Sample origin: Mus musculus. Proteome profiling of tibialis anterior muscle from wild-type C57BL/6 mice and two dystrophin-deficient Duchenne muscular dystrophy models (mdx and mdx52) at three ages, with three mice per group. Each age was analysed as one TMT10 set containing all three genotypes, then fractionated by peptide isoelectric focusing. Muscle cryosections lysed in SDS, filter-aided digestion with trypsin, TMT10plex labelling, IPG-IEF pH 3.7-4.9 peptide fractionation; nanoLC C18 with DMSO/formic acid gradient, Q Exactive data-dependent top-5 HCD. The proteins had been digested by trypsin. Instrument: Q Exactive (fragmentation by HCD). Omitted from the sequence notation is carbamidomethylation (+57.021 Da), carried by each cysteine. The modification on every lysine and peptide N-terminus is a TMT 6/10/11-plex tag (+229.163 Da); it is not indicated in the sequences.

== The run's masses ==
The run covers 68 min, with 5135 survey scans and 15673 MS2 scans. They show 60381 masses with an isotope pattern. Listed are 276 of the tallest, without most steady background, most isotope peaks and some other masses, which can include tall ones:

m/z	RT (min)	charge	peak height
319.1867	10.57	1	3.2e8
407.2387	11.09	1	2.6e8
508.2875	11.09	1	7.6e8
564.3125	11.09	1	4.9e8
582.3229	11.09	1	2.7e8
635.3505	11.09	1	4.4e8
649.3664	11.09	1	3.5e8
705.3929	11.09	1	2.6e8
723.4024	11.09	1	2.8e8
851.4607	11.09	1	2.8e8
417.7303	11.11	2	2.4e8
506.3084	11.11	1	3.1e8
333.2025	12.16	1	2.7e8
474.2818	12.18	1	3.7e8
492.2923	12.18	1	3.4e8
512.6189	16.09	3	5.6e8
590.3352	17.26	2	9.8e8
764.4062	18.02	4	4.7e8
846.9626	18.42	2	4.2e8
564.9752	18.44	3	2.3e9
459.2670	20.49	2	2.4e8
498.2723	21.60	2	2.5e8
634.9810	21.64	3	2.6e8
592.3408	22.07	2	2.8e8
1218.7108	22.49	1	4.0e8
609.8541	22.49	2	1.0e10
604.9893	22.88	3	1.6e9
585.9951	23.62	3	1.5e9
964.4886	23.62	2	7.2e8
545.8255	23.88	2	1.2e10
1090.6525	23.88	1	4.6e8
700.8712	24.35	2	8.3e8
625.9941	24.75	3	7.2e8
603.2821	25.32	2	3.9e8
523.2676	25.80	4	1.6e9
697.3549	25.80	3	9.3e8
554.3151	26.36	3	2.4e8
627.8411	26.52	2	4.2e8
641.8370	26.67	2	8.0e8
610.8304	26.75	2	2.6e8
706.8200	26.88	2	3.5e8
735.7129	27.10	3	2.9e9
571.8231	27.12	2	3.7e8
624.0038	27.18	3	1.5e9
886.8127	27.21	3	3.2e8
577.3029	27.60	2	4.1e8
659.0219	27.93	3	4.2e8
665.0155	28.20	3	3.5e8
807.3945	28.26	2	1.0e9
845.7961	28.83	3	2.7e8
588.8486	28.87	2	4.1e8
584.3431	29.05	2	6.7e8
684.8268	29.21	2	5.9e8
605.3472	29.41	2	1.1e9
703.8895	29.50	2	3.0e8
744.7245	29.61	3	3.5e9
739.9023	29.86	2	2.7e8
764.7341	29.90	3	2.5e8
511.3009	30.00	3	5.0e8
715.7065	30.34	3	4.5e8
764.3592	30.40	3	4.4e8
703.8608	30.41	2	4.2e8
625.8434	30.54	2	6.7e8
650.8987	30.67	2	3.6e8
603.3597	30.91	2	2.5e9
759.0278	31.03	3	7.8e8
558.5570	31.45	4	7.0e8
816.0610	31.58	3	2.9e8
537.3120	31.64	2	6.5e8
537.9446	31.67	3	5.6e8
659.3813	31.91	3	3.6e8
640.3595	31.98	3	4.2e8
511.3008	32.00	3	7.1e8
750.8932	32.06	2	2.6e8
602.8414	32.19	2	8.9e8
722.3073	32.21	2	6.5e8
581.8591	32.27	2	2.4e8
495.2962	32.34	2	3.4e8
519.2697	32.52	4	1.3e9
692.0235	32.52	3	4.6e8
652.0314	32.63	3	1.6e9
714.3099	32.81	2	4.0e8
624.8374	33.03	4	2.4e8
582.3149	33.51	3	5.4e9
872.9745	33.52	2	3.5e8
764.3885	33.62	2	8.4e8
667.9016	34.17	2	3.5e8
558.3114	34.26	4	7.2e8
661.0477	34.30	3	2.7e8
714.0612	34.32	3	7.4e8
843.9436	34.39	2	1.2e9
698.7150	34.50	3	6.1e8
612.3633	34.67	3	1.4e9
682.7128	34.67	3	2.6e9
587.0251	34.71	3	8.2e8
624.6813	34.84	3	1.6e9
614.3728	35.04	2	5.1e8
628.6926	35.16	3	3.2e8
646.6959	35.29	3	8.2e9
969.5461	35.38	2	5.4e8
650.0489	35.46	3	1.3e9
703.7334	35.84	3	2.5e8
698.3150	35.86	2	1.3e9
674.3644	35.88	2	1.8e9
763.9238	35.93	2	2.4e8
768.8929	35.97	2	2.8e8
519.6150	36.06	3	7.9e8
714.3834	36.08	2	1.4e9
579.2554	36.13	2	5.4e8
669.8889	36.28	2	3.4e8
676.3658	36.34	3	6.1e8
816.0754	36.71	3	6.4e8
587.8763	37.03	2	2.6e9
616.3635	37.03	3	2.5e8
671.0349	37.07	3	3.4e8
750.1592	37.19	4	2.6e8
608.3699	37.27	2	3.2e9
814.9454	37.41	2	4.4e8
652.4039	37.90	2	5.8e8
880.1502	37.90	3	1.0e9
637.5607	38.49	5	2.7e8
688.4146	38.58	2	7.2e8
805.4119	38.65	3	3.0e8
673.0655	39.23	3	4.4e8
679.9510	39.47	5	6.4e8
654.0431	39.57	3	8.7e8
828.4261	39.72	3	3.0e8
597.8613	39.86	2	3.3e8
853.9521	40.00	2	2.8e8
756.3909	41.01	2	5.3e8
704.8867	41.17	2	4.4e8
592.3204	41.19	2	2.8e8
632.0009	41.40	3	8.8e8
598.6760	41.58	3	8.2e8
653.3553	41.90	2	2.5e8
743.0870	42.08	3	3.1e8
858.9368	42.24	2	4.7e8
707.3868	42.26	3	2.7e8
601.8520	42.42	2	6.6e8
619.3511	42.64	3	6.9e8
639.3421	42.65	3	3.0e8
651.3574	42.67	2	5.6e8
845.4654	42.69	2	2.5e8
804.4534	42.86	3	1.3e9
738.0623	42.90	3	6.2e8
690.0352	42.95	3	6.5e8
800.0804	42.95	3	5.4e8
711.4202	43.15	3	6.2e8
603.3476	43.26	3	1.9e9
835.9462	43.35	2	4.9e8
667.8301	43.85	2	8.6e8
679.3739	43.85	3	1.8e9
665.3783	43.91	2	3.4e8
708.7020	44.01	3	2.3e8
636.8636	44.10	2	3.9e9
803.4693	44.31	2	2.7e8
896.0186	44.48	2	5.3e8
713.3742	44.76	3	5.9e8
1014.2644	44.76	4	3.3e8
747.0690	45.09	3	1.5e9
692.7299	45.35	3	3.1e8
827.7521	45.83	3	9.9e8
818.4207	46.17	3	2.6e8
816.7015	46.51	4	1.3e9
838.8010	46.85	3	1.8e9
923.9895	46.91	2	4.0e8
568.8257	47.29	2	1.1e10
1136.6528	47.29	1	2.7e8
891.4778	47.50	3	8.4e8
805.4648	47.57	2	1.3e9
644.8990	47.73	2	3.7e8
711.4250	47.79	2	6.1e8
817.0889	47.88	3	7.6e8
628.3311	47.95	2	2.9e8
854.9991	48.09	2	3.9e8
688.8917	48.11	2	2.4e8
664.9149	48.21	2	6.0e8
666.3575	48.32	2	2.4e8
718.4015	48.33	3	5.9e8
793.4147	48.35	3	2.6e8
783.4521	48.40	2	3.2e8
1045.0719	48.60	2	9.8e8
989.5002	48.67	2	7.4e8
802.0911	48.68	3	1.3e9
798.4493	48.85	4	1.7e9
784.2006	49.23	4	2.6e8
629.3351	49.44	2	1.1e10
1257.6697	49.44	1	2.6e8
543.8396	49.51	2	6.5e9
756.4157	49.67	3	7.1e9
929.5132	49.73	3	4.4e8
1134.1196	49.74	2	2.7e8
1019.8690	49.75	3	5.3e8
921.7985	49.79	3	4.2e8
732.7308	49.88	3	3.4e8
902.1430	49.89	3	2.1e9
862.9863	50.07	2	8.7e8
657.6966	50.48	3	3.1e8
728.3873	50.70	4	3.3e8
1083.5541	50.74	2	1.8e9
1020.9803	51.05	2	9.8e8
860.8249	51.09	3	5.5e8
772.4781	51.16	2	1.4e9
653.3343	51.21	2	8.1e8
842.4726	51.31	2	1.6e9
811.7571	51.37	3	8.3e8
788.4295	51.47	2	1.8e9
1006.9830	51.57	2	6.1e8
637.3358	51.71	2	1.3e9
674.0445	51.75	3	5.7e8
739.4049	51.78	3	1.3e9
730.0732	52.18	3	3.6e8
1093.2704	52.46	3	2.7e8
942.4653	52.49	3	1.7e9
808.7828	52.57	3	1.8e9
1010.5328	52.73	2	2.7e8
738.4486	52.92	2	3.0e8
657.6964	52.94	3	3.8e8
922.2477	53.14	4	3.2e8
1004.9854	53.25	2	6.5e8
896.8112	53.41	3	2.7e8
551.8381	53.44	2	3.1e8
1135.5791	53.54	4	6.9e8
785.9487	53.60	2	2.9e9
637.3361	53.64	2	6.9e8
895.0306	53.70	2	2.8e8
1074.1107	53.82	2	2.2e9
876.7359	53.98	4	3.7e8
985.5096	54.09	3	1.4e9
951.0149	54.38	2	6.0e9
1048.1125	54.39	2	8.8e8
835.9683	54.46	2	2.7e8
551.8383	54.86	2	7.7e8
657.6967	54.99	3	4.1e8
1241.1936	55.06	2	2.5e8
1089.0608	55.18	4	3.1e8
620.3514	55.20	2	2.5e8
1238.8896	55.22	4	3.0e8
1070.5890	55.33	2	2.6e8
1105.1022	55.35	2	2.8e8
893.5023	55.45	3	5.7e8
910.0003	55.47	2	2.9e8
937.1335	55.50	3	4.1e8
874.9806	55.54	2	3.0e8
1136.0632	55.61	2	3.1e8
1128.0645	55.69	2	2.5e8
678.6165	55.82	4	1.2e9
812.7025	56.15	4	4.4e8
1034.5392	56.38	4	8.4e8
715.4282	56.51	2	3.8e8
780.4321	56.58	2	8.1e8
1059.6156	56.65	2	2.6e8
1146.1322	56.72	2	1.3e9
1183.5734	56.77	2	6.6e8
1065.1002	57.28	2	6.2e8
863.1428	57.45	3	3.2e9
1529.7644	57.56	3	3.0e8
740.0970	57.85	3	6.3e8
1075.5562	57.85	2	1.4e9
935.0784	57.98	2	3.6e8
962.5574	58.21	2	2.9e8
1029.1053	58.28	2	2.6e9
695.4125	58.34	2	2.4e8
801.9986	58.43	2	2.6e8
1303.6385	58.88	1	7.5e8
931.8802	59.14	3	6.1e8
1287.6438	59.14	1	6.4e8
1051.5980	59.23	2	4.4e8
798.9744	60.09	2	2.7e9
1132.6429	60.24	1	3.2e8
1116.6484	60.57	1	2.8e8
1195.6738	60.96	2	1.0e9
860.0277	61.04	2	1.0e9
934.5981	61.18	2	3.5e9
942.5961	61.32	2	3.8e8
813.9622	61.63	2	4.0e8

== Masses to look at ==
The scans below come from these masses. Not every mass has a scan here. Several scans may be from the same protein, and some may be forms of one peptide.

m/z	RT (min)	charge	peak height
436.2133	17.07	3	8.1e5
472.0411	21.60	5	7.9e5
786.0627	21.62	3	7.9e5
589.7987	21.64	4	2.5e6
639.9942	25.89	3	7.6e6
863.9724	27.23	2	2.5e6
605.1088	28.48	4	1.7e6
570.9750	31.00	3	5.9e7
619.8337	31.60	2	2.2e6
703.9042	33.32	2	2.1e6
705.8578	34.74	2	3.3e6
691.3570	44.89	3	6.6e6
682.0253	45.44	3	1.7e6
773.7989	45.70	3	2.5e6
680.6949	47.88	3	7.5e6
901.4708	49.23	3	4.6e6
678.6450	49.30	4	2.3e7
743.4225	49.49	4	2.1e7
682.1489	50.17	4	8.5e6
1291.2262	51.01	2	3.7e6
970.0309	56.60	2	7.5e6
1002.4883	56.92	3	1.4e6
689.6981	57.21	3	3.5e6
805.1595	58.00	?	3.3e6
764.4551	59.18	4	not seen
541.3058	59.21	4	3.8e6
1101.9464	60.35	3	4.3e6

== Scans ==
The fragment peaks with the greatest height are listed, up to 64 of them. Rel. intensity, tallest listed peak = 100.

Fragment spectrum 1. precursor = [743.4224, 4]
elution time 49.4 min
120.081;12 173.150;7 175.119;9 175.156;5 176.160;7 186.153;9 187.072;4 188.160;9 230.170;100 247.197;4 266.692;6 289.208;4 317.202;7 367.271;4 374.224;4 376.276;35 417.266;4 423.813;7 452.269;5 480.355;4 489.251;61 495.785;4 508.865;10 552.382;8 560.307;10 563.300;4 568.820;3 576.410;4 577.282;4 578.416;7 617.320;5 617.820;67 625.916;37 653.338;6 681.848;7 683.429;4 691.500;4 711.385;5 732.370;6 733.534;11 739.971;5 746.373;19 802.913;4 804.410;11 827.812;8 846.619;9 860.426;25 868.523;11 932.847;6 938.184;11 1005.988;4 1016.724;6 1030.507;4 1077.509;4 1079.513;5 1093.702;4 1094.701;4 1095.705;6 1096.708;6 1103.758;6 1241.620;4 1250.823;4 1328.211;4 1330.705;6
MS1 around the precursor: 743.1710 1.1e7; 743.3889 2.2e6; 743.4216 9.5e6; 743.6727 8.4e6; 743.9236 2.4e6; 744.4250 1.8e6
Peak identities: tag ion 230.170, b8++ 617.820, b3 489.251, y7++ 625.916, y1 376.276, b13++ 860.426, b11++ 746.373, imm. F 120.081, y2 733.534, y12++ 868.523, b7++ 560.307, y5++ 508.865, y3 846.619, y6++ 552.382, y17+++ 827.812, y3++ 423.813, b1 317.202, b10++ 681.848, y5 1016.724, b9++ 653.338, y6 1103.758, b5++ 452.269, y9++ 739.971, y4++ 480.355, y8++ 683.429, b6++ 495.785, b12++ 802.913, internal DA 187.072, b2 374.224, a1 289.208, b16++ 1005.988, y7 1250.823, y2++ 367.271
Proposed sequence: SGDGKSEDAGELDFSGLLKK isolated at M+1
Posterior probability: 99%
Alternatives: none in contention
Source protein: Myosin-binding protein C, fast-type (Mybpc2, Q5XKE0)

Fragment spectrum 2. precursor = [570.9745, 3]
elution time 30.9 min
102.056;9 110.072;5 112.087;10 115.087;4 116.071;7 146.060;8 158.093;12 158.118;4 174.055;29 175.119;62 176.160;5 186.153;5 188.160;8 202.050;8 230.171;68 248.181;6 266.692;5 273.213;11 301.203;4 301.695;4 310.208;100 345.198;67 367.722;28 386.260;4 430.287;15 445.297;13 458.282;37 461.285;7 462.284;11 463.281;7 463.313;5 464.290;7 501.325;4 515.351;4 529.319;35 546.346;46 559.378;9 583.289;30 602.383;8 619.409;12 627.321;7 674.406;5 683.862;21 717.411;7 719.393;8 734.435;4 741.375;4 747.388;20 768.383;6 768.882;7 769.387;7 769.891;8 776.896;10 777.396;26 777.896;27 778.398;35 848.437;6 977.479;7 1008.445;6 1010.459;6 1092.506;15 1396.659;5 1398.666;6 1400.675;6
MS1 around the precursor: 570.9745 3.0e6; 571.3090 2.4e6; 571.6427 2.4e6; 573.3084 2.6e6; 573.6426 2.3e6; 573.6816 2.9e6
Peak identities: y3++ 310.208, tag ion 230.171, b1 345.198, y1 175.119, b2 458.282, b3 529.319, y7-NH3++ 583.289, y4++ 367.722, y9++ 683.862, b4 747.388, a2 430.287, b7 1092.506, internal SK 445.297, y1-NH3 158.093, y3 619.409, imm. R-NH3 112.087, imm. E 102.056, y3-NH3 602.383, a4 719.393, b6 977.479, y8++ 627.321, y4-NH3 717.411, b5 848.437, y2++ 266.692, y3-H2O++ 301.203, y2-NH3 515.351, a3 501.325, y4 734.435, y3-NH3++ 301.695
Proposed sequence: DIAW(diox)TEDSKR
Posterior probability: 90%
Alternatives: none in contention
Source protein: WD repeat-containing protein 1 (Wdr1, O88342)

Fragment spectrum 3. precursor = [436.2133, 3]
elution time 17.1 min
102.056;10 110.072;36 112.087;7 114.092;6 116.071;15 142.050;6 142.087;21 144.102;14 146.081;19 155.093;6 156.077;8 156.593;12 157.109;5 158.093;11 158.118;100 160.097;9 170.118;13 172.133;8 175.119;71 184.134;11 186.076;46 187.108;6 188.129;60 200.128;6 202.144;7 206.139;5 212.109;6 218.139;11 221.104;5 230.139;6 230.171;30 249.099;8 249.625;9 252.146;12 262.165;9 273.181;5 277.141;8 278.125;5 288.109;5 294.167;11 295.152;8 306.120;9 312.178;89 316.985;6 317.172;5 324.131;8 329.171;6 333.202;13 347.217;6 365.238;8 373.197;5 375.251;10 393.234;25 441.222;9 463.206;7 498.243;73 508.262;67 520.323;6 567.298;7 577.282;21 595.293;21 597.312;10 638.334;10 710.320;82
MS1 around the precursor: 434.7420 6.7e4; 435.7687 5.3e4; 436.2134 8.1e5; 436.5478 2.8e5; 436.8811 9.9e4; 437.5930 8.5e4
Peak identities: y2 312.178, b4 710.320, y4 498.243, y1 175.119, b2 508.262, imm. H 110.072, tag ion 230.171, b1 393.234, b3 595.293, b3-H2O 577.282, y2++ 156.593, y2-H2O 294.167, y1-NH3 158.093, y5 597.312, imm. E 102.056, internal GEH-H2O 306.120, y4++ 249.625, y3 441.222, internal GEH 324.131, y2-NH3 295.152, a1 365.238, imm. R-NH3 112.087, a3 567.298, y3-H2O++ 212.109, y1-H2O 157.109
Proposed sequence: YDSDVGEHR
Posterior probability: 99%
Alternatives: none in contention
Source protein: H-2 class II histocompatibility antigen, A beta chain (H2-Ab1, P14483)

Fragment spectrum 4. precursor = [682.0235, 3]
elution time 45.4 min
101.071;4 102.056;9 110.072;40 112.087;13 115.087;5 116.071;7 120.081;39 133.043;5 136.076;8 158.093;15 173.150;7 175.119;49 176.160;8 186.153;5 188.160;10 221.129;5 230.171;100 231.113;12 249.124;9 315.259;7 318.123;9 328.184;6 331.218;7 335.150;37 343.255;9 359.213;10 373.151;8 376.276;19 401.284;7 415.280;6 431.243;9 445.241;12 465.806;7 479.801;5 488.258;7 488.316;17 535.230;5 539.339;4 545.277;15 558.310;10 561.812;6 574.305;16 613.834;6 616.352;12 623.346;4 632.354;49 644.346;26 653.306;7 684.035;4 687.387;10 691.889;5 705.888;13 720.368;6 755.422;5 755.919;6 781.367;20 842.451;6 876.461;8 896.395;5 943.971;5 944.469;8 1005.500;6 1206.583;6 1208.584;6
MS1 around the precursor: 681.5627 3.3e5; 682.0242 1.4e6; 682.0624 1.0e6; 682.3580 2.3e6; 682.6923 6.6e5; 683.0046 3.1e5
Peak identities: tag ion 230.171, y1 175.119, b6++ 632.354, imm. F 120.081, y2 335.150, y6 781.367, y1-NH3 158.093, b7++ 705.888, imm. R-NH3 112.087, internal KEE 616.352, y2-NH3 318.123, b1 343.255, imm. E 102.056, a1 315.259, b3++ 415.280, b8++ iso1 755.919, imm. C(cam) 133.043, b4++ 479.801, b8++ 755.422, y7 896.395, y4 535.230, b6-H2O++ 623.346
Proposed sequence: IKEEW(kyn)DFVAECR
Posterior probability: 90%
Alternatives: none in contention
Source protein: Leucine-rich repeat-containing protein 2 (Lrrc2, A0A0R4J0F2)

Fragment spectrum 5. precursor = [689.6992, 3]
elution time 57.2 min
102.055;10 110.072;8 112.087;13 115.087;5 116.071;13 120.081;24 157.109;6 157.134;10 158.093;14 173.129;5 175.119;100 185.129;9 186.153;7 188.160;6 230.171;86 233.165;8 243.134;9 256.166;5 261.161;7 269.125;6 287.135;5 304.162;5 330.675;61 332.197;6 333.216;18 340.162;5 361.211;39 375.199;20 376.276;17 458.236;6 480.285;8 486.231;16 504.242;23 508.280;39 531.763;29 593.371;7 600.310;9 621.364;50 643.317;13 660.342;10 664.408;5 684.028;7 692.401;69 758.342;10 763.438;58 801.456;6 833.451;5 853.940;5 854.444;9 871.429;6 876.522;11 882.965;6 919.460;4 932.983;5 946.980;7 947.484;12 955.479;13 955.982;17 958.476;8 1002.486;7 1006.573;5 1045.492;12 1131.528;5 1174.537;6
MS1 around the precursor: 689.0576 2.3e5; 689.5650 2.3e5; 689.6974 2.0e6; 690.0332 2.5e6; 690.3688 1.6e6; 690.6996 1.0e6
Peak identities: y1 175.119, tag ion 230.171, b4 692.401, y5++ 330.675, b5 763.438, b3 621.364, b2 508.280, b1 361.211, y9++ 531.763, imm. F 120.081, y4 504.242, y3 375.199, a1 333.216, y4-H2O 486.231, y1-NH3 158.093, y5-NH3 643.317, imm. R-NH3 112.087, b15++ iso1 947.484, y9-NH3 1045.492, b6 876.522, internal LA-CO 157.134, imm. E 102.055, y6-NH3 758.342, y5 660.342, y15++ iso1 854.444, internal LA 185.129, internal LE 243.134, a2 480.285, internal FL-CO 233.165, internal FL 261.161, p-NH3+++ 684.028, a3 593.371, b15++ 946.980, y1-H2O 157.109, y7-NH3 871.429, internal FLA 332.197, y10-NH3 1174.537, y2-NH3 287.135, a4 664.408, y15++ 853.940, y2 304.162, internal LAA 256.166
Proposed sequence: MFLAALESSLDREAER
Posterior probability: 99%
Alternatives: none in contention
Source protein: Tripartite motif-containing protein 72 (Trim72, Q1XH17)

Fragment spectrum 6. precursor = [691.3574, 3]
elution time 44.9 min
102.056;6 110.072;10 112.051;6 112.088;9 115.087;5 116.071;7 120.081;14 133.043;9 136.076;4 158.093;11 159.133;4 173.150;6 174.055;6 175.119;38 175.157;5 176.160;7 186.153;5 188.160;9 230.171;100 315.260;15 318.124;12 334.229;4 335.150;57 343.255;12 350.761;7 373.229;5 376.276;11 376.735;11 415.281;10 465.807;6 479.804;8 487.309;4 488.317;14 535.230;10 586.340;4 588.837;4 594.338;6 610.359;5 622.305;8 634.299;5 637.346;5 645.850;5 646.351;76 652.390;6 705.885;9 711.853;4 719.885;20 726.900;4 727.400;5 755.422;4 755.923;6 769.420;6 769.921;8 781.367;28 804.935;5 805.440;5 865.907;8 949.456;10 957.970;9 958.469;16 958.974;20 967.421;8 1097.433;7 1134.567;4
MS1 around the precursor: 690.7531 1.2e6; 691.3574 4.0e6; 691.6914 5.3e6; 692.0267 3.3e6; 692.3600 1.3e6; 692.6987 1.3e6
Against scan 4, the neutral mass is about 28.00 Da heavier. The peaks in common include that scan's b1, b3++, b4++, y1, y2, y4 and y6. Moved by the same mass, divided by the ion's charge: that scan's b6++ to 646.351, b7++ to 719.885, b8++ to 769.420.
Peak identities: tag ion 230.171, b6++ 646.351, y2 335.150, y1 175.119, y6 781.367, b7++ 719.885, a1 315.260, imm. F 120.081, y2-NH3 318.124, b1 343.255, y1-NH3 158.093, y4 535.230, b3++ 415.281, imm. R-NH3 112.088, imm. C(cam) 133.043, b8++ iso1 769.921, b4++ 479.804, y8-NH3 1097.433, b2++ 350.761, b8++ 769.420, imm. E 102.056, y5 634.299, b6-H2O++ 637.346, b9++ iso1 805.440, b9++ 804.935, b5++ 588.837, internal KE 487.309
Proposed sequence: IKEEW(diox)DFVAECR
Posterior probability: 90%
Alternatives: none in contention
Source protein: Leucine-rich repeat-containing protein 2 (Lrrc2, A0A0R4J0F2)

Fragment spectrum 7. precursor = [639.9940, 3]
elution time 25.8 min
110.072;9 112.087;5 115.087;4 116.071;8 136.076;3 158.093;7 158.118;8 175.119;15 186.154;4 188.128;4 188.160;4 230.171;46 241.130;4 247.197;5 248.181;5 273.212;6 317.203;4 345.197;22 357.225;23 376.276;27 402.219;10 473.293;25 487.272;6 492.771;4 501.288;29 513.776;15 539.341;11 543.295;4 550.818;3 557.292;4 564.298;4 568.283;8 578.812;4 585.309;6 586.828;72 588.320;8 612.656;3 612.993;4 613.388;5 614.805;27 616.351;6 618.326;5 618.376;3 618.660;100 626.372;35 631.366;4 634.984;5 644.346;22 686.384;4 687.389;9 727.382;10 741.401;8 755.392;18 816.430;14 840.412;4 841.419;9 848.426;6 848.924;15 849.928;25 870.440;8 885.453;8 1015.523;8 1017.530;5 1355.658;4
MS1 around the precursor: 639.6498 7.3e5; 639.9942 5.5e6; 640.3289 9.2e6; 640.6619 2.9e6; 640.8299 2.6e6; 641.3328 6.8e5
Peak identities: p-CH4SO+++ 618.660, tag ion 230.171, y3 626.372, b3 501.288, y1 376.276, a3 473.293, b1 345.197, b4 644.346, y6++ 513.776, y2 539.341, b2 402.219, b5-CH4SO 727.382, y5 870.440, y4 741.401, a4 616.351, imm. R-NH3 112.087, a1 317.203, y7++ 564.298, imm. Y 136.076
Proposed sequence: DGVE(me)M(ox)TREDSYK
Posterior probability: 90%
Alternatives: none in contention
Source protein: Myosin-binding protein C, fast-type (Mybpc2, Q5XKE0)

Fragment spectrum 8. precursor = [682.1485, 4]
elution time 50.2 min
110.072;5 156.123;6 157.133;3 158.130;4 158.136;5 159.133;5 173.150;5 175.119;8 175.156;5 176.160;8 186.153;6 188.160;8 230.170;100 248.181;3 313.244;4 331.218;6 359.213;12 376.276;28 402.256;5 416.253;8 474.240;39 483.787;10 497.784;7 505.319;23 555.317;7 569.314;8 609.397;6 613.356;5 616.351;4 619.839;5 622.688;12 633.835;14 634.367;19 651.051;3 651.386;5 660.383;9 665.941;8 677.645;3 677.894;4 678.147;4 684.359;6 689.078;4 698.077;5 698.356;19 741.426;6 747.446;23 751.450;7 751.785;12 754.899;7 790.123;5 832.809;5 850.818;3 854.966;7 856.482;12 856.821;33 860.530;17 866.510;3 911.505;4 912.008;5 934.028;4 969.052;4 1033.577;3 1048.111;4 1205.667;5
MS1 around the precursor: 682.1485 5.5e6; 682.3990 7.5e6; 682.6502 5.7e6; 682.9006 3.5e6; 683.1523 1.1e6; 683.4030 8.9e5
Peak identities: tag ion 230.170, b2 474.240, y1 376.276, y4 747.446, y2 505.319, b7++ 698.356, y3 634.367, y5 860.530, b6++ 633.835, b9+++ 622.688, y12+++ iso1 751.785, b1 359.213, b10+++ 660.383, y7++ 665.941, b5++ 569.314, b3++ 416.253, b8++ 754.899, b4++ 497.784, y12+++ 751.450, y6++ 609.397, a1 331.218, b11+++ 698.077, p-NH3++++ iso1 678.147, p-NH3++++ 677.894, y3-H2O 616.351, y10++ 866.510, p-H2O++++ 677.645
Proposed sequence: EDKYE(me)EEIKLLEEK
Posterior probability: 80%
Alternatives: EDKYEE(me)EIKLLEEK - 10%
Source protein: Tropomyosin beta chain (Tpm2, P58774)

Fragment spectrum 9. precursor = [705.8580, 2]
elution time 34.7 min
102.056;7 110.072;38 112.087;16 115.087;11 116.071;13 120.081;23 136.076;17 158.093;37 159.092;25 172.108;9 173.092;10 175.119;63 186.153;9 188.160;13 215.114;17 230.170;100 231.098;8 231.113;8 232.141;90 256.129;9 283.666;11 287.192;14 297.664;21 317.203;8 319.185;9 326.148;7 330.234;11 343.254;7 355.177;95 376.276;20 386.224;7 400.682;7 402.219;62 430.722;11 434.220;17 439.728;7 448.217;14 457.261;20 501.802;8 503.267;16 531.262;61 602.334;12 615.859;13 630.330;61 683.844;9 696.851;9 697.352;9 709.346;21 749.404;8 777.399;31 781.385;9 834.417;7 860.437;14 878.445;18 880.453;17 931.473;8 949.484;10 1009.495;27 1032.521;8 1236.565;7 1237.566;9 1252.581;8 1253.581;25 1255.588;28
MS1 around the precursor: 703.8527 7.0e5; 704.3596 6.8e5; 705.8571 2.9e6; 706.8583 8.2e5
Peak identities: tag ion 230.170, y2 232.141, y1 175.119, b2 402.219, b3 531.262, b4 630.330, y1-NH3 158.093, b5 777.399, y9 1009.495, imm. F 120.081, b6 878.445, y2-NH3 215.114, y8 880.453, imm. R-NH3 112.087, a3 503.267, b1 287.192, b6-H2O 860.437, a4 602.334, internal TA 173.092, b7 949.484, y7 781.385, p-H2O++ iso1 697.352, p-H2O++ 696.851, b8-H2O 1032.521, internal TE 231.098, b7-H2O 931.473, a5 749.404, imm. E 102.056
Proposed sequence: GDEVFTATEGR
Posterior probability: 99%
Alternatives: none in contention
Source protein: Myosin-binding protein C, fast-type (Mybpc2, Q5XKE0)

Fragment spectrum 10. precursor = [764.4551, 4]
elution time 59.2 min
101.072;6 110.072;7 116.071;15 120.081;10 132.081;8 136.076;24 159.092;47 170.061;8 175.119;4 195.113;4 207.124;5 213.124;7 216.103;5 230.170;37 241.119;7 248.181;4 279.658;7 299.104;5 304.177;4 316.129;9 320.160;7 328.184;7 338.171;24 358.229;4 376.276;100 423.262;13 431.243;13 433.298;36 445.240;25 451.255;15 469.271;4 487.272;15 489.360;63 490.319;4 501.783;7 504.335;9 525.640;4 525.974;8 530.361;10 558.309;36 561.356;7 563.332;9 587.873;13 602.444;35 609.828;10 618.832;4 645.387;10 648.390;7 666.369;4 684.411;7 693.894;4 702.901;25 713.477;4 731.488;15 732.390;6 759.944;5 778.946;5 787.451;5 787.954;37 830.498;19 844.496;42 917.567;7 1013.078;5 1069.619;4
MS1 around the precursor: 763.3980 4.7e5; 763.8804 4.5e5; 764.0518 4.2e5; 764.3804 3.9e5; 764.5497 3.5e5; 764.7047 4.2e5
Peak identities: y1 376.276, y2 489.360, imm. W 159.092, b9++ 844.496, tag ion 230.170, b8++ 787.954, y3 602.444, b6++ 702.901, internal PPE(me) 338.171, internal IPPE(me) 451.255, y4 731.488, b4++ 587.873, b3++ 530.361, b5++ 645.387, b9+++ 563.332, internal WE 316.129, y5 917.567, internal PE(me)-CO 213.124, internal PE(me) 241.119, internal PPE(me)-H2O 320.160, y9++ 684.411, b8-H2O++ 778.946, b12++ 1013.078, p-H2O++++ 759.944, b13++ 1069.619, b8+++ 525.640, b6-H2O++ 693.894, y4-H2O 713.477, internal PP 195.113
Proposed sequence: KKDDDDLGIPPE(me)IWELLK
Posterior probability: 85%
Alternatives: other - 15%
Source protein: Myosin-binding protein C, fast-type (Mybpc2, Q5XKE0)

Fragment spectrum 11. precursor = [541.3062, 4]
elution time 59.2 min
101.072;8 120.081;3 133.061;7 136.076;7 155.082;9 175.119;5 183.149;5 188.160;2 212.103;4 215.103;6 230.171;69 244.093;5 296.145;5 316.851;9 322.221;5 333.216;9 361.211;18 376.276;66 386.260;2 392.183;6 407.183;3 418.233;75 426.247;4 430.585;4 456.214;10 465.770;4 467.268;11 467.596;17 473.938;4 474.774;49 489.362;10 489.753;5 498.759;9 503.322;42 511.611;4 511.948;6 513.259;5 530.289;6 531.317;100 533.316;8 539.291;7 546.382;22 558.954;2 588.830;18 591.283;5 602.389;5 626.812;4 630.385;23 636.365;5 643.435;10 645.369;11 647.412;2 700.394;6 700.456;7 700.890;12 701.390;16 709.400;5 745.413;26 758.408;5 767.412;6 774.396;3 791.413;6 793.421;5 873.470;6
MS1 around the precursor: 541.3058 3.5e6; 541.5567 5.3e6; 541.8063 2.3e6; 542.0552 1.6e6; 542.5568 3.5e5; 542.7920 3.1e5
Peak identities: none made
Proposed sequence: none found

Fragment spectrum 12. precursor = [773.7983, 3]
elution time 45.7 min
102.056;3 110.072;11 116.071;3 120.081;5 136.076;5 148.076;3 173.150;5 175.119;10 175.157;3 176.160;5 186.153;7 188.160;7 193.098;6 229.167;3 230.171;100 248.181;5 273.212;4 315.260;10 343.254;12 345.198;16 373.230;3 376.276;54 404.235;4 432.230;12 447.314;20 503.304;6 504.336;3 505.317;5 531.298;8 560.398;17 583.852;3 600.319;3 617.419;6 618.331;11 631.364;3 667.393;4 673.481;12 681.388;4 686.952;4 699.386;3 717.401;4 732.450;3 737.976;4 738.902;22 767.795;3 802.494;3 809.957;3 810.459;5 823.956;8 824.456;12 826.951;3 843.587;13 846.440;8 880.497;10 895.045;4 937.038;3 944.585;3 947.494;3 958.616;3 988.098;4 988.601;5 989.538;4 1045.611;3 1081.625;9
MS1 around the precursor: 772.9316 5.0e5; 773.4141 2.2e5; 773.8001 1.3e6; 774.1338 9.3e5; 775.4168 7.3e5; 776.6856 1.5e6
Peak identities: tag ion 230.171, y1 376.276, b10++ 738.902, y2 447.314, y3 560.398, b1 345.198, y6 843.587, y4 673.481, b2 432.230, b12++ iso1 824.456, b4 618.331, b13++ 880.497, b12++ 823.956, b6 846.440, b3 531.298, a3 503.304, y15++ iso1 988.601, b5 717.401, a2 404.235, b9++ 681.388, y13++ 895.045, y15++ 988.098, y9++ 686.952, b4-H2O 600.319, y7 958.616, imm. E 102.056, b14++ 937.038, p-H2O+++ 767.795, b5-H2O 699.386, b7 947.494, internal TGKD 631.364, y14++ 944.585
Proposed sequence: DSVSVETGKDAVILAK
Posterior probability: 99%
Alternatives: none in contention
Source protein: Myosin-binding protein C, fast-type (Mybpc2, Q5XKE0)

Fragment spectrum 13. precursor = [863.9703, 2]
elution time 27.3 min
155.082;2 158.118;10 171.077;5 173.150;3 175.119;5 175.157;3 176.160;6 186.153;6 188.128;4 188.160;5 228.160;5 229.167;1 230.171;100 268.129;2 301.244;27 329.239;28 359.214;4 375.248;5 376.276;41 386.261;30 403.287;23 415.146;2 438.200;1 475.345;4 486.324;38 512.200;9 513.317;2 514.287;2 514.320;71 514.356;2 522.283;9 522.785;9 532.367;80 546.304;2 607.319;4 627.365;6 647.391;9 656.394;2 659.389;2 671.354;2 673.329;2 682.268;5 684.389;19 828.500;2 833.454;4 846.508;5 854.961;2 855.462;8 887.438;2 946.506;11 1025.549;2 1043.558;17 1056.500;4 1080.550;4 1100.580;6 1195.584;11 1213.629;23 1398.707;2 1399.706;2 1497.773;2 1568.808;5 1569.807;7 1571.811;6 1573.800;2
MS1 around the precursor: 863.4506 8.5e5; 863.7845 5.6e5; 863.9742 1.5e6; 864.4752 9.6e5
Peak identities: tag ion 230.171, y3 532.367, b3 514.320, y1 376.276, a3 486.324, b2 386.261, b1 329.239, a1 301.244, y10 1213.629, b5 684.389, y8 1043.558, b10 1195.584, y7 946.506, y4 647.391, y8++ iso1 522.785, y8++ 522.283, internal PP(ox)GED 512.200, p-NH3++ 855.462, b4 627.365, y9 1100.580, internal P(ox)G 171.077, y2 475.345, y10++ 607.319, b9 1080.550, y6 833.454, internal P(ox)GED 415.146, y12 iso1 1399.706, y12 1398.707, p-H2O++ 854.961, y3-H2O 514.356, internal GP 155.082, a5 656.394, internal P(ox)GP 268.129, y8-H2O 1025.549, internal P(ox)GPP(ox)G 438.200
Proposed sequence: VGQP(ox)GPP(ox)GEDGVK
Posterior probability: 75%
Alternatives: other - 25%
Source protein: Collagen type V alpha 3 chain (Col5a3, Q9JLI2), if the peptide is right

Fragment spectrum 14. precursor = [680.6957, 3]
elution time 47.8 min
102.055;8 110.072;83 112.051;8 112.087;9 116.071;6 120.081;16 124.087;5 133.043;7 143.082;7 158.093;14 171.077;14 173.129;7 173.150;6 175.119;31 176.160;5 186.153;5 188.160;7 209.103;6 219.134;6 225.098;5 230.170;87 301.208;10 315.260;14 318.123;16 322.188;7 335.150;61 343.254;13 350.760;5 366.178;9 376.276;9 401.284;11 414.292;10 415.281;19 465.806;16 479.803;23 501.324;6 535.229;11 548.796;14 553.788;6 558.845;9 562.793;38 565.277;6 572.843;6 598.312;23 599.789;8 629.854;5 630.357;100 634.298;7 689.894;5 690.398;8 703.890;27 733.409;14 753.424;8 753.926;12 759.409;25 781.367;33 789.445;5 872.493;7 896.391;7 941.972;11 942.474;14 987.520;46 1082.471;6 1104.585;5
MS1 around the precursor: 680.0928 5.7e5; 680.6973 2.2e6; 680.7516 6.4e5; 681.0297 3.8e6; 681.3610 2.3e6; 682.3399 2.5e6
Compared with scan 4, the neutral mass is about 3.98 Da lighter. The peaks in common include that scan's b1, b3++, b4++, y1, y2, y4, y6 and y7. Shifted by that mass, divided by the ion's charge: scan 4's b6++ to 630.357, b7++ to 703.890, b8++ to 753.424.
Peak identities: b6++ 630.357, tag ion 230.170, y2 335.150, y6 781.367, y1 175.119, b7++ 703.890, b4++ 479.803, b3++ 415.281, y2-NH3 318.123, imm. F 120.081, y1-NH3 158.093, a1 315.260, b1 343.254, b8++ iso1 753.926, y4 535.229, imm. R-NH3 112.087, b8++ 753.424, imm. E 102.055, y5 634.298, imm. C(cam) 133.043, y7 896.391, b5++ 572.843, y8 1082.471, b2++ 350.760
Proposed sequence: IKEEWDFVAECR
Posterior probability: 99%
Alternatives: none in contention
Source protein: Leucine-rich repeat-containing protein 2 (Lrrc2, A0A0R4J0F2)

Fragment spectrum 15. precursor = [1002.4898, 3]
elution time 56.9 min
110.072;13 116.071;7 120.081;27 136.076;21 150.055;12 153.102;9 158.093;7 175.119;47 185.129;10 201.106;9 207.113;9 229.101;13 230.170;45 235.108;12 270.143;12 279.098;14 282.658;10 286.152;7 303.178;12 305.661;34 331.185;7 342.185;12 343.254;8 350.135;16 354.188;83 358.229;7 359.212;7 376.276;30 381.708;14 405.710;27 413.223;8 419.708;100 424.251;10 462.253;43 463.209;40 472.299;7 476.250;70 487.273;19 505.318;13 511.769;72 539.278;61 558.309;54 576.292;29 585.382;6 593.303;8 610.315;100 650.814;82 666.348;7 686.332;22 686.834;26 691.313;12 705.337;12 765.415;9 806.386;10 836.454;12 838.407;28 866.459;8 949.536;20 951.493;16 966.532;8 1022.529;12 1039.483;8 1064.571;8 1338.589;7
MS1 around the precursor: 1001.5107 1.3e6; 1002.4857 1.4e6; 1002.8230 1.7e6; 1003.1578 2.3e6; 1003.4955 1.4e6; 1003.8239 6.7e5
Peak identities: b4 610.315, b6++ 419.708, b5++ 354.188, b10++ 650.814, b8++ 511.769, b7++ 476.250, b3 539.278, y1 175.119, tag ion 230.170, y3 463.209, b4++ 305.661, y4 576.292, b6 838.407, b11++ iso1 686.834, b11++ 686.332, imm. Y 136.076, internal AYD 350.135, b7 951.493, internal YD 279.098, imm. H 110.072, internal PM 229.101, y5 705.337, b8 1022.529, internal PMI 342.185, internal PMIAYD 691.313, y2 303.178, internal AY 235.108, b3++ 270.143, y6 806.386, b2 424.251, internal IA 185.129, internal PM-CO 201.106, internal AY-CO 207.113, internal APMI 413.223, b9++ 593.303, y2-NH3 286.152, y1-NH3 158.093
Proposed sequence: GHDAPMIAYDALLASGSNWTELCQR
Posterior probability: 99%
Alternatives: none in contention
Source protein: Inactive ADP-ribosyltransferase ARH2 (Adprhl1, Q8BGK2)

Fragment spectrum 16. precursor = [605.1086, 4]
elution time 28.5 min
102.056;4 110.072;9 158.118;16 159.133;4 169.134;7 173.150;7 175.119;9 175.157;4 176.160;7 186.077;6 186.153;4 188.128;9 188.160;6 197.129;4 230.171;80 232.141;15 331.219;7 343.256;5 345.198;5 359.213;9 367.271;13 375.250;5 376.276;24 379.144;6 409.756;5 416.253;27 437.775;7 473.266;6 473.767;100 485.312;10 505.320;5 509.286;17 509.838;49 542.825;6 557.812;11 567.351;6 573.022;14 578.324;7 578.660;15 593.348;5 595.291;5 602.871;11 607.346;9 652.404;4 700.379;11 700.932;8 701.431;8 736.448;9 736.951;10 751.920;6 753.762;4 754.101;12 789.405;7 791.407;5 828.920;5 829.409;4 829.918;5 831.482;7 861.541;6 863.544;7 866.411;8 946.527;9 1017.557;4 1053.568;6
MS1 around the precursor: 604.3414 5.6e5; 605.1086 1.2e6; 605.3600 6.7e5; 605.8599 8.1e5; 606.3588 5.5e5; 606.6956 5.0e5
Peak identities: b4++ 473.767, tag ion 230.171, y5++ 509.838, b3++ 416.253, y1 376.276, b5++ 509.286, y2++ 367.271, b6++ 557.812, y7++ 602.871, b9++ 700.379, y10++ iso1 736.951, b1 359.213, b7++ 607.346, y10++ 736.448, b4 946.527, y9++ iso1 701.431, y9++ 700.932, a1 331.219, internal PV-CO 169.134, y6++ 567.351, imm. E 102.056, internal PV 197.129, y8++ 652.404, b5 1017.557
Proposed sequence: EKDDAPVADGVEKK
Posterior probability: 99%
Alternatives: none in contention
Source protein: Neuromodulin (Gap43, P06837)

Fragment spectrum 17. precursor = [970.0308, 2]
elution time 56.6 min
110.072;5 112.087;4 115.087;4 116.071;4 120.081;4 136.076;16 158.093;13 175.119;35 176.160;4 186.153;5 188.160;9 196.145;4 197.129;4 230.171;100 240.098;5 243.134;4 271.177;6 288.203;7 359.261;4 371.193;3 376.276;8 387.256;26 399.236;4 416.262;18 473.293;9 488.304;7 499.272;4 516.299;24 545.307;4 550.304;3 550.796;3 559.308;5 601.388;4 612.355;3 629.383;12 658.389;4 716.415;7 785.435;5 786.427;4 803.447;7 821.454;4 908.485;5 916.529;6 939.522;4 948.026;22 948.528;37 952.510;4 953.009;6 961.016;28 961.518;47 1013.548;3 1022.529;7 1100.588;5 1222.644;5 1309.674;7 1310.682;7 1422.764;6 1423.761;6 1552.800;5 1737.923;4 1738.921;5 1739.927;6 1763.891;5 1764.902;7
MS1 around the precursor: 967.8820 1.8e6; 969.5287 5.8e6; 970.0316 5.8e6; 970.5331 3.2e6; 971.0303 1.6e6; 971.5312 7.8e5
Peak identities: tag ion 230.171, p-NH3++ iso1 961.518, y1 175.119, p-NH3++ 961.016, y3 416.262, imm. Y 136.076, y1-NH3 158.093, y6-H2O 803.447, y2 288.203, y12 1423.761, y2-NH3 271.177, y7 908.485, b8++ 559.308, b8-NH3 1100.588, y13 1552.800, b5-NH3 785.435, y4 545.307, y5 658.389, y6 821.454, imm. R-NH3 112.087, y3-NH3 399.236, internal LEQ 371.193, b7-NH3 1013.548, b8-NH3++ 550.796, b8-H2O++ 550.304
Proposed sequence: RELSSLN(deam)SYLEQLR isolated at M+1
Posterior probability: 60%
Alternatives: RELSSLNSYLEQLR isolated at M+2 - 30%
Source protein: Tripartite motif-containing protein 72 (Trim72, Q1XH17)

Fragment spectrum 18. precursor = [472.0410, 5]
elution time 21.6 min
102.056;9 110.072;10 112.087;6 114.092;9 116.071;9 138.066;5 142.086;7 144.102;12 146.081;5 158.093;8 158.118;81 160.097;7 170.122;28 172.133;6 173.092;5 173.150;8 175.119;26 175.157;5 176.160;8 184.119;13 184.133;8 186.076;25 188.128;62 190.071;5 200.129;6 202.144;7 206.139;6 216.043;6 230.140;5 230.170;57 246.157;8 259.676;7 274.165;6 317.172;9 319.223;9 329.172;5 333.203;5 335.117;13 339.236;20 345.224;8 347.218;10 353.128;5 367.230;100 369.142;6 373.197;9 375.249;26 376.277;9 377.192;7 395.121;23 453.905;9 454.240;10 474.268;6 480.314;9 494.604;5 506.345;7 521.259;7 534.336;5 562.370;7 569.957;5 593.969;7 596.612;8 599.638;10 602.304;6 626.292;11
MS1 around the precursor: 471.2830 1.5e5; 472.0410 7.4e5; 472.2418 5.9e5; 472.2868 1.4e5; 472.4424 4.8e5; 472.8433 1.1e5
Peak identities: b1 367.230, tag ion 230.170, y1 175.119, a1 339.236, b1++ 184.119, y13+++ 626.292, imm. H 110.072, y8+++ iso1 454.240, imm. E 102.056, y8+++ 453.905, b2 480.314, y2 246.157, y3 345.224, y1-NH3 158.093, y10+++ 521.259, imm. Y(ph) 216.043, y7++ 602.304, y4 474.268, imm. R-NH3 112.087
Proposed sequence: HIAEDSDRKY(ph)EEVAR
Posterior probability: 90%
Alternatives: HIAEDS(ph)DRKYEEVAR - 5%
Source protein: Tropomyosin beta chain (Tpm2, P58774)

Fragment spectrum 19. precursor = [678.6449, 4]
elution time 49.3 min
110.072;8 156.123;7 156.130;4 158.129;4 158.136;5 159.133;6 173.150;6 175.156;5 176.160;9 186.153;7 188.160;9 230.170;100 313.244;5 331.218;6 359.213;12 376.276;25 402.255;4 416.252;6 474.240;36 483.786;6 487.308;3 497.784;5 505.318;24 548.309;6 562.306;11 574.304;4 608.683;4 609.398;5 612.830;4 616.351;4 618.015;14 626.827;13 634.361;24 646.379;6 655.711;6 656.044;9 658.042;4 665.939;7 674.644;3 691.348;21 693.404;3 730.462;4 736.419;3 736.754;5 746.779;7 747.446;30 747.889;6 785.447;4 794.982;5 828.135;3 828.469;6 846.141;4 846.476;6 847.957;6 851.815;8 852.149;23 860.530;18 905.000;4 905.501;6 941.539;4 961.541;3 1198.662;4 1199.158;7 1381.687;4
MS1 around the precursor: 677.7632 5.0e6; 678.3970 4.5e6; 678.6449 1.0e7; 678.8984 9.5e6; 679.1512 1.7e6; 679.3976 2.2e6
Peak identities: tag ion 230.170, b2 474.240, y4 747.446, y1 376.276, y2 505.318, y3 634.361, b7++ 691.348, y5 860.530, b9+++ 618.015, b6++ 626.827, b1 359.213, b5++ 562.306, b10+++ iso1 656.044, y7++ 665.939, y12+++ 746.779, b3++ 416.252, b8++ 747.889, a1 331.218, b10+++ 655.711, b4++ 497.784, y6++ 609.398, b12+++ iso1 736.754, y9++ 794.982, y3-H2O 616.351, y8++ 730.462, b7 1381.687, b11+++ 693.404, y8+++ 487.308, b12+++ 736.419
Proposed sequence: EDKYEEEIKLLEEK
Posterior probability: 99%
Alternatives: none in contention
Source protein: Tropomyosin beta chain (Tpm2, P58774)

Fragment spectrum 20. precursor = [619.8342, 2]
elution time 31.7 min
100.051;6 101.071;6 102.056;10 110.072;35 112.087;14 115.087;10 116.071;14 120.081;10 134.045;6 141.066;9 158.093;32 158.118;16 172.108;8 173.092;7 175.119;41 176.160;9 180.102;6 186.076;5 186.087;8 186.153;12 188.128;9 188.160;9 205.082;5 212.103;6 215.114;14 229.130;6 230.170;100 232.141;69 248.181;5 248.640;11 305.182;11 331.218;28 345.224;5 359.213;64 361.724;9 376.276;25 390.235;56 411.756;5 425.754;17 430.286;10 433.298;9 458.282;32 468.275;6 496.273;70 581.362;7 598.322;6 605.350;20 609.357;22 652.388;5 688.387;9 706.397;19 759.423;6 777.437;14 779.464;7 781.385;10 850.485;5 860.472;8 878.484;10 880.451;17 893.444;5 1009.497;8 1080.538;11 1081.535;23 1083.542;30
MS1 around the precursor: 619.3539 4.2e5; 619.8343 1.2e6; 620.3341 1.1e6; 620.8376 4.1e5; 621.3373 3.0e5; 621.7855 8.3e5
Relative to scan 9, the neutral mass is about 172.05 Da lighter. Recurring here: that scan's y1, y2, y7 and y8. Shifted by that mass: that scan's b3 to 359.213 (b1 here), b4 to 458.282 (b2 here), b5 to 605.350 (b3 here), b6 to 706.397 (b4 here), b7 to 777.437 (b5 here).
Peak identities: tag ion 230.170, y2 232.141, b1 359.213, y1 175.119, y1-NH3 158.093, b2 458.282, a1 331.218, b3 605.350, b4 706.397, y8 880.451, y2-NH3 215.114, b5 777.437, imm. R-NH3 112.087, imm. F 120.081, y7 781.385, a2 430.286, imm. E 102.056, b6 878.484, b4-H2O 688.387, b6-H2O 860.472, b5-H2O 759.423, a6 850.485
Proposed sequence: EVFTATEGR
Posterior probability: 99%
Alternatives: none in contention
Source protein: Myosin-binding protein C, fast-type (Mybpc2, Q5XKE0)

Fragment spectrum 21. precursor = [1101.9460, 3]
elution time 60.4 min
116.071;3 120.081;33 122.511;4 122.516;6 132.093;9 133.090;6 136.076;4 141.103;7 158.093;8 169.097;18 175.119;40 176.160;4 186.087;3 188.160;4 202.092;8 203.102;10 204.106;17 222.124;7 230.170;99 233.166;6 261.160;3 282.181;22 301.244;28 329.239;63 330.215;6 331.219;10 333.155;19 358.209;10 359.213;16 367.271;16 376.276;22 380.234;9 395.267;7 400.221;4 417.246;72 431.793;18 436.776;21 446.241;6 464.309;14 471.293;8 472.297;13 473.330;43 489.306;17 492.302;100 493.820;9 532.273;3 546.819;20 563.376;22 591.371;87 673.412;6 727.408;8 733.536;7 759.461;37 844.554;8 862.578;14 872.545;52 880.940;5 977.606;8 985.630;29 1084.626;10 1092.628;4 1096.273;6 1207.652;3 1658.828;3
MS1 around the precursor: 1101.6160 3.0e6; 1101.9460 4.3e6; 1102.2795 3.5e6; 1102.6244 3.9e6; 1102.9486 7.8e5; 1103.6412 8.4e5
Peak identities: b2 492.302, tag ion 230.170, b3 591.371, b1 329.239, b6 872.545, b5 759.461, imm. F 120.081, b7 985.630, a1 301.244, a3 563.376, y1 376.276, internal PAL 282.181, y5++ 546.819, internal FGQ 333.155, internal PA 169.097, y3++ 431.793, y4++ 489.306, y2++ 367.271, y3 862.578, a2 464.309, internal GQ-CO 158.093, y4 977.606, a6 844.554, y2 733.536, internal PALI 395.267, internal PA-CO 141.103, internal IFGQ 446.241, internal IF-CO 233.166, imm. Y 136.076, y5 1092.628, internal IF 261.160, y10 1658.828, internal GQ 186.087, y6 1207.652
Proposed sequence: VYVPALIFGQLLTSSNYDDDEKK isolated at M+1
Posterior probability: 99%
Alternatives: none in contention
Source protein: DNA topoisomerase 2-beta (Top2b, Q64511)

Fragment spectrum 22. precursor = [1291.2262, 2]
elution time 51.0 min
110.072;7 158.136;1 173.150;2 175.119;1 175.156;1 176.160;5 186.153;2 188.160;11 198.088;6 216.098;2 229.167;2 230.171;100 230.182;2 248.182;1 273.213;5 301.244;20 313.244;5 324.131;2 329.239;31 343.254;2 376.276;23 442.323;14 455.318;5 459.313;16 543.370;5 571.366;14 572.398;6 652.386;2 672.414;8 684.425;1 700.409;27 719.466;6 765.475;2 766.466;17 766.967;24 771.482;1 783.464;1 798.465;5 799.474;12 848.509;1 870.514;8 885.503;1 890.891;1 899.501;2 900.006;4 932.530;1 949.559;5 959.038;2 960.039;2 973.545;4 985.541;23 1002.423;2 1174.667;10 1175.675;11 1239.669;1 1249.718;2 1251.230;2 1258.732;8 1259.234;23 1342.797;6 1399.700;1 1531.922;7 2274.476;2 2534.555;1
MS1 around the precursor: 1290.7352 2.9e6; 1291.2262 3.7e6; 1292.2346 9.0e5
Peak identities: tag ion 230.171, b1 329.239, b4 700.409, y1 376.276, p-CH4SO++ 1259.234, b7 985.541, a1 301.244, y2-CH4SO 459.313, b2 442.323, b3 571.366, b5 799.474, a4 672.414, b6 870.514, y3-CH4SO 572.398, y4-CH4SO 719.466, b8 1342.797, a3 543.370, y6-CH4SO 949.559, a5 771.482, y5-CH4SO 848.509, y4 783.464
Proposed sequence: VLEEVADKPQ(deam)TEFLM(ox)K
Posterior probability: 70%
Alternatives: VLEEVADKPQTEFLM(ox)K isolated at M+1 - 25%
Source protein: Tripartite motif-containing protein 72 (Trim72, Q1XH17)

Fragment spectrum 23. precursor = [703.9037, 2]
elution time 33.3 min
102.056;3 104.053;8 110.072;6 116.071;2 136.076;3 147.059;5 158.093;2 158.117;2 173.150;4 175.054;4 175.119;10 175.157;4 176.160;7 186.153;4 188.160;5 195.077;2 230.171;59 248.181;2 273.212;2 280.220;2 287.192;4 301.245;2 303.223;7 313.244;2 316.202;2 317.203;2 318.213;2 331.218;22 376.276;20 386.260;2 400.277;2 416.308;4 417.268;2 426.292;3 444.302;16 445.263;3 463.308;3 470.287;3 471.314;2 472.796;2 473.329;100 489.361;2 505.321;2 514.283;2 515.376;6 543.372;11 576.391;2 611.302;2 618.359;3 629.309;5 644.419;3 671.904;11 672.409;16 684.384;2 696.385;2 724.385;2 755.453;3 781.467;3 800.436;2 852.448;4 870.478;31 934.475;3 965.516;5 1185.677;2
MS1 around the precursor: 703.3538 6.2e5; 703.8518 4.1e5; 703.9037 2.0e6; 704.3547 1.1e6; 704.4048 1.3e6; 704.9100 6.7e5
Peak identities: y2 473.329, tag ion 230.171, b6-CH4SO 870.478, b1 331.218, y1 376.276, b4 672.409, b2 444.302, p-CH4SO++ 671.904, b3 543.372, imm. M 104.053, a1 303.223, a3 515.376, a2 416.308, b5-CH4SO 755.453, b2-H2O 426.292, imm. E 102.056, b6 934.475, a4 644.419, y5-CH4SO 800.436
Proposed sequence: TLVEM(ox)DPK
Posterior probability: 99%
Alternatives: none in contention
Source protein: Kelch domain-containing protein 4 (Klhdc4, Q921I2)

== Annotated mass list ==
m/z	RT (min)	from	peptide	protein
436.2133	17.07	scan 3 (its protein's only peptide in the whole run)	YDSDVGEHR	H2-Ab1 (rests on one peptide)
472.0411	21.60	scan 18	HIAEDSDRKY(ph)EEVAR (site uncertain)	Tpm2
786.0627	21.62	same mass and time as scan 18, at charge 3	HIAEDSDRKY(ph)EEVAR (site uncertain)	Tpm2
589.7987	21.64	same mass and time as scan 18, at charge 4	HIAEDSDRKY(ph)EEVAR (site uncertain)	Tpm2
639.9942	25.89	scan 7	DGVE(me)M(ox)TREDSYK	Mybpc2
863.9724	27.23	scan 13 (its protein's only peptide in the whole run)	VGQP(ox)GPP(ox)GEDGVK (uncertain)	Col5a3, if the peptide is right (rests on one peptide)
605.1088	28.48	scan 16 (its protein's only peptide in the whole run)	EKDDAPVADGVEKK	Gap43 (rests on one peptide)
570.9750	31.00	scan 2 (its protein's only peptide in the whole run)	DIAW(diox)TEDSKR	Wdr1 (rests on one peptide)
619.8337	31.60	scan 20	EVFTATEGR	Mybpc2
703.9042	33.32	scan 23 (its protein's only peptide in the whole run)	TLVEM(ox)DPK	Klhdc4 (rests on one peptide)
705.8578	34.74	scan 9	GDEVFTATEGR	Mybpc2
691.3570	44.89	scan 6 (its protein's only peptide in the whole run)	IKEEW(diox)DFVAECR	Lrrc2 (rests on one peptide)
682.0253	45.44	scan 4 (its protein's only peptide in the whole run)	IKEEW(kyn)DFVAECR	Lrrc2 (rests on one peptide)
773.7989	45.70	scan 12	DSVSVETGKDAVILAK	Mybpc2
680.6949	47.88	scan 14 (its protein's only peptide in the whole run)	IKEEWDFVAECR	Lrrc2 (rests on one peptide)
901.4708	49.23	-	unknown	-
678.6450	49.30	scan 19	EDKYEEEIKLLEEK	Tpm2
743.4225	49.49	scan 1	SGDGKSEDAGELDFSGLLKK isolated at M+1	Mybpc2
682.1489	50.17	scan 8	EDKYE(me)EEIKLLEEK (site uncertain)	Tpm2
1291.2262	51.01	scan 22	VLEEVADKPQ(deam)TEFLM(ox)K (uncertain)	Trim72
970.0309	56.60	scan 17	RELSSLN(deam)SYLEQLR isolated at M+1 (uncertain)	Trim72
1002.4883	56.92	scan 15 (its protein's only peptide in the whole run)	GHDAPMIAYDALLASGSNWTELCQR	Adprhl1 (rests on one peptide)
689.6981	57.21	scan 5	MFLAALESSLDREAER	Trim72
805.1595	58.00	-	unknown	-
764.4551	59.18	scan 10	KKDDDDLGIPPE(me)IWELLK	Mybpc2
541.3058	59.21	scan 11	unknown	-
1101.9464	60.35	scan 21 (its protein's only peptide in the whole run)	VYVPALIFGQLLTSSNYDDDEKK isolated at M+1	Top2b (rests on one peptide)

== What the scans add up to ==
- Scans 1, 7, 9, 10, 12 and 20: 6 peptides of Myosin-binding protein C, fast-type (Mybpc2, Q5XKE0). These scans cover residues 55-70, 167-186, 197-214, 376-387 and 576-586 of its 1136 residues.
- Scans 5, 17 and 22: 3 peptides of Tripartite motif-containing protein 72 (Trim72, Q1XH17). These scans cover residues 181-196, 207-220 and 225-240 of its 477 residues.
- Scans 8, 18 and 19: 2 peptides of Tropomyosin beta chain (Tpm2, P58774). These scans cover residues 153-167 and 218-231 of its 284 residues.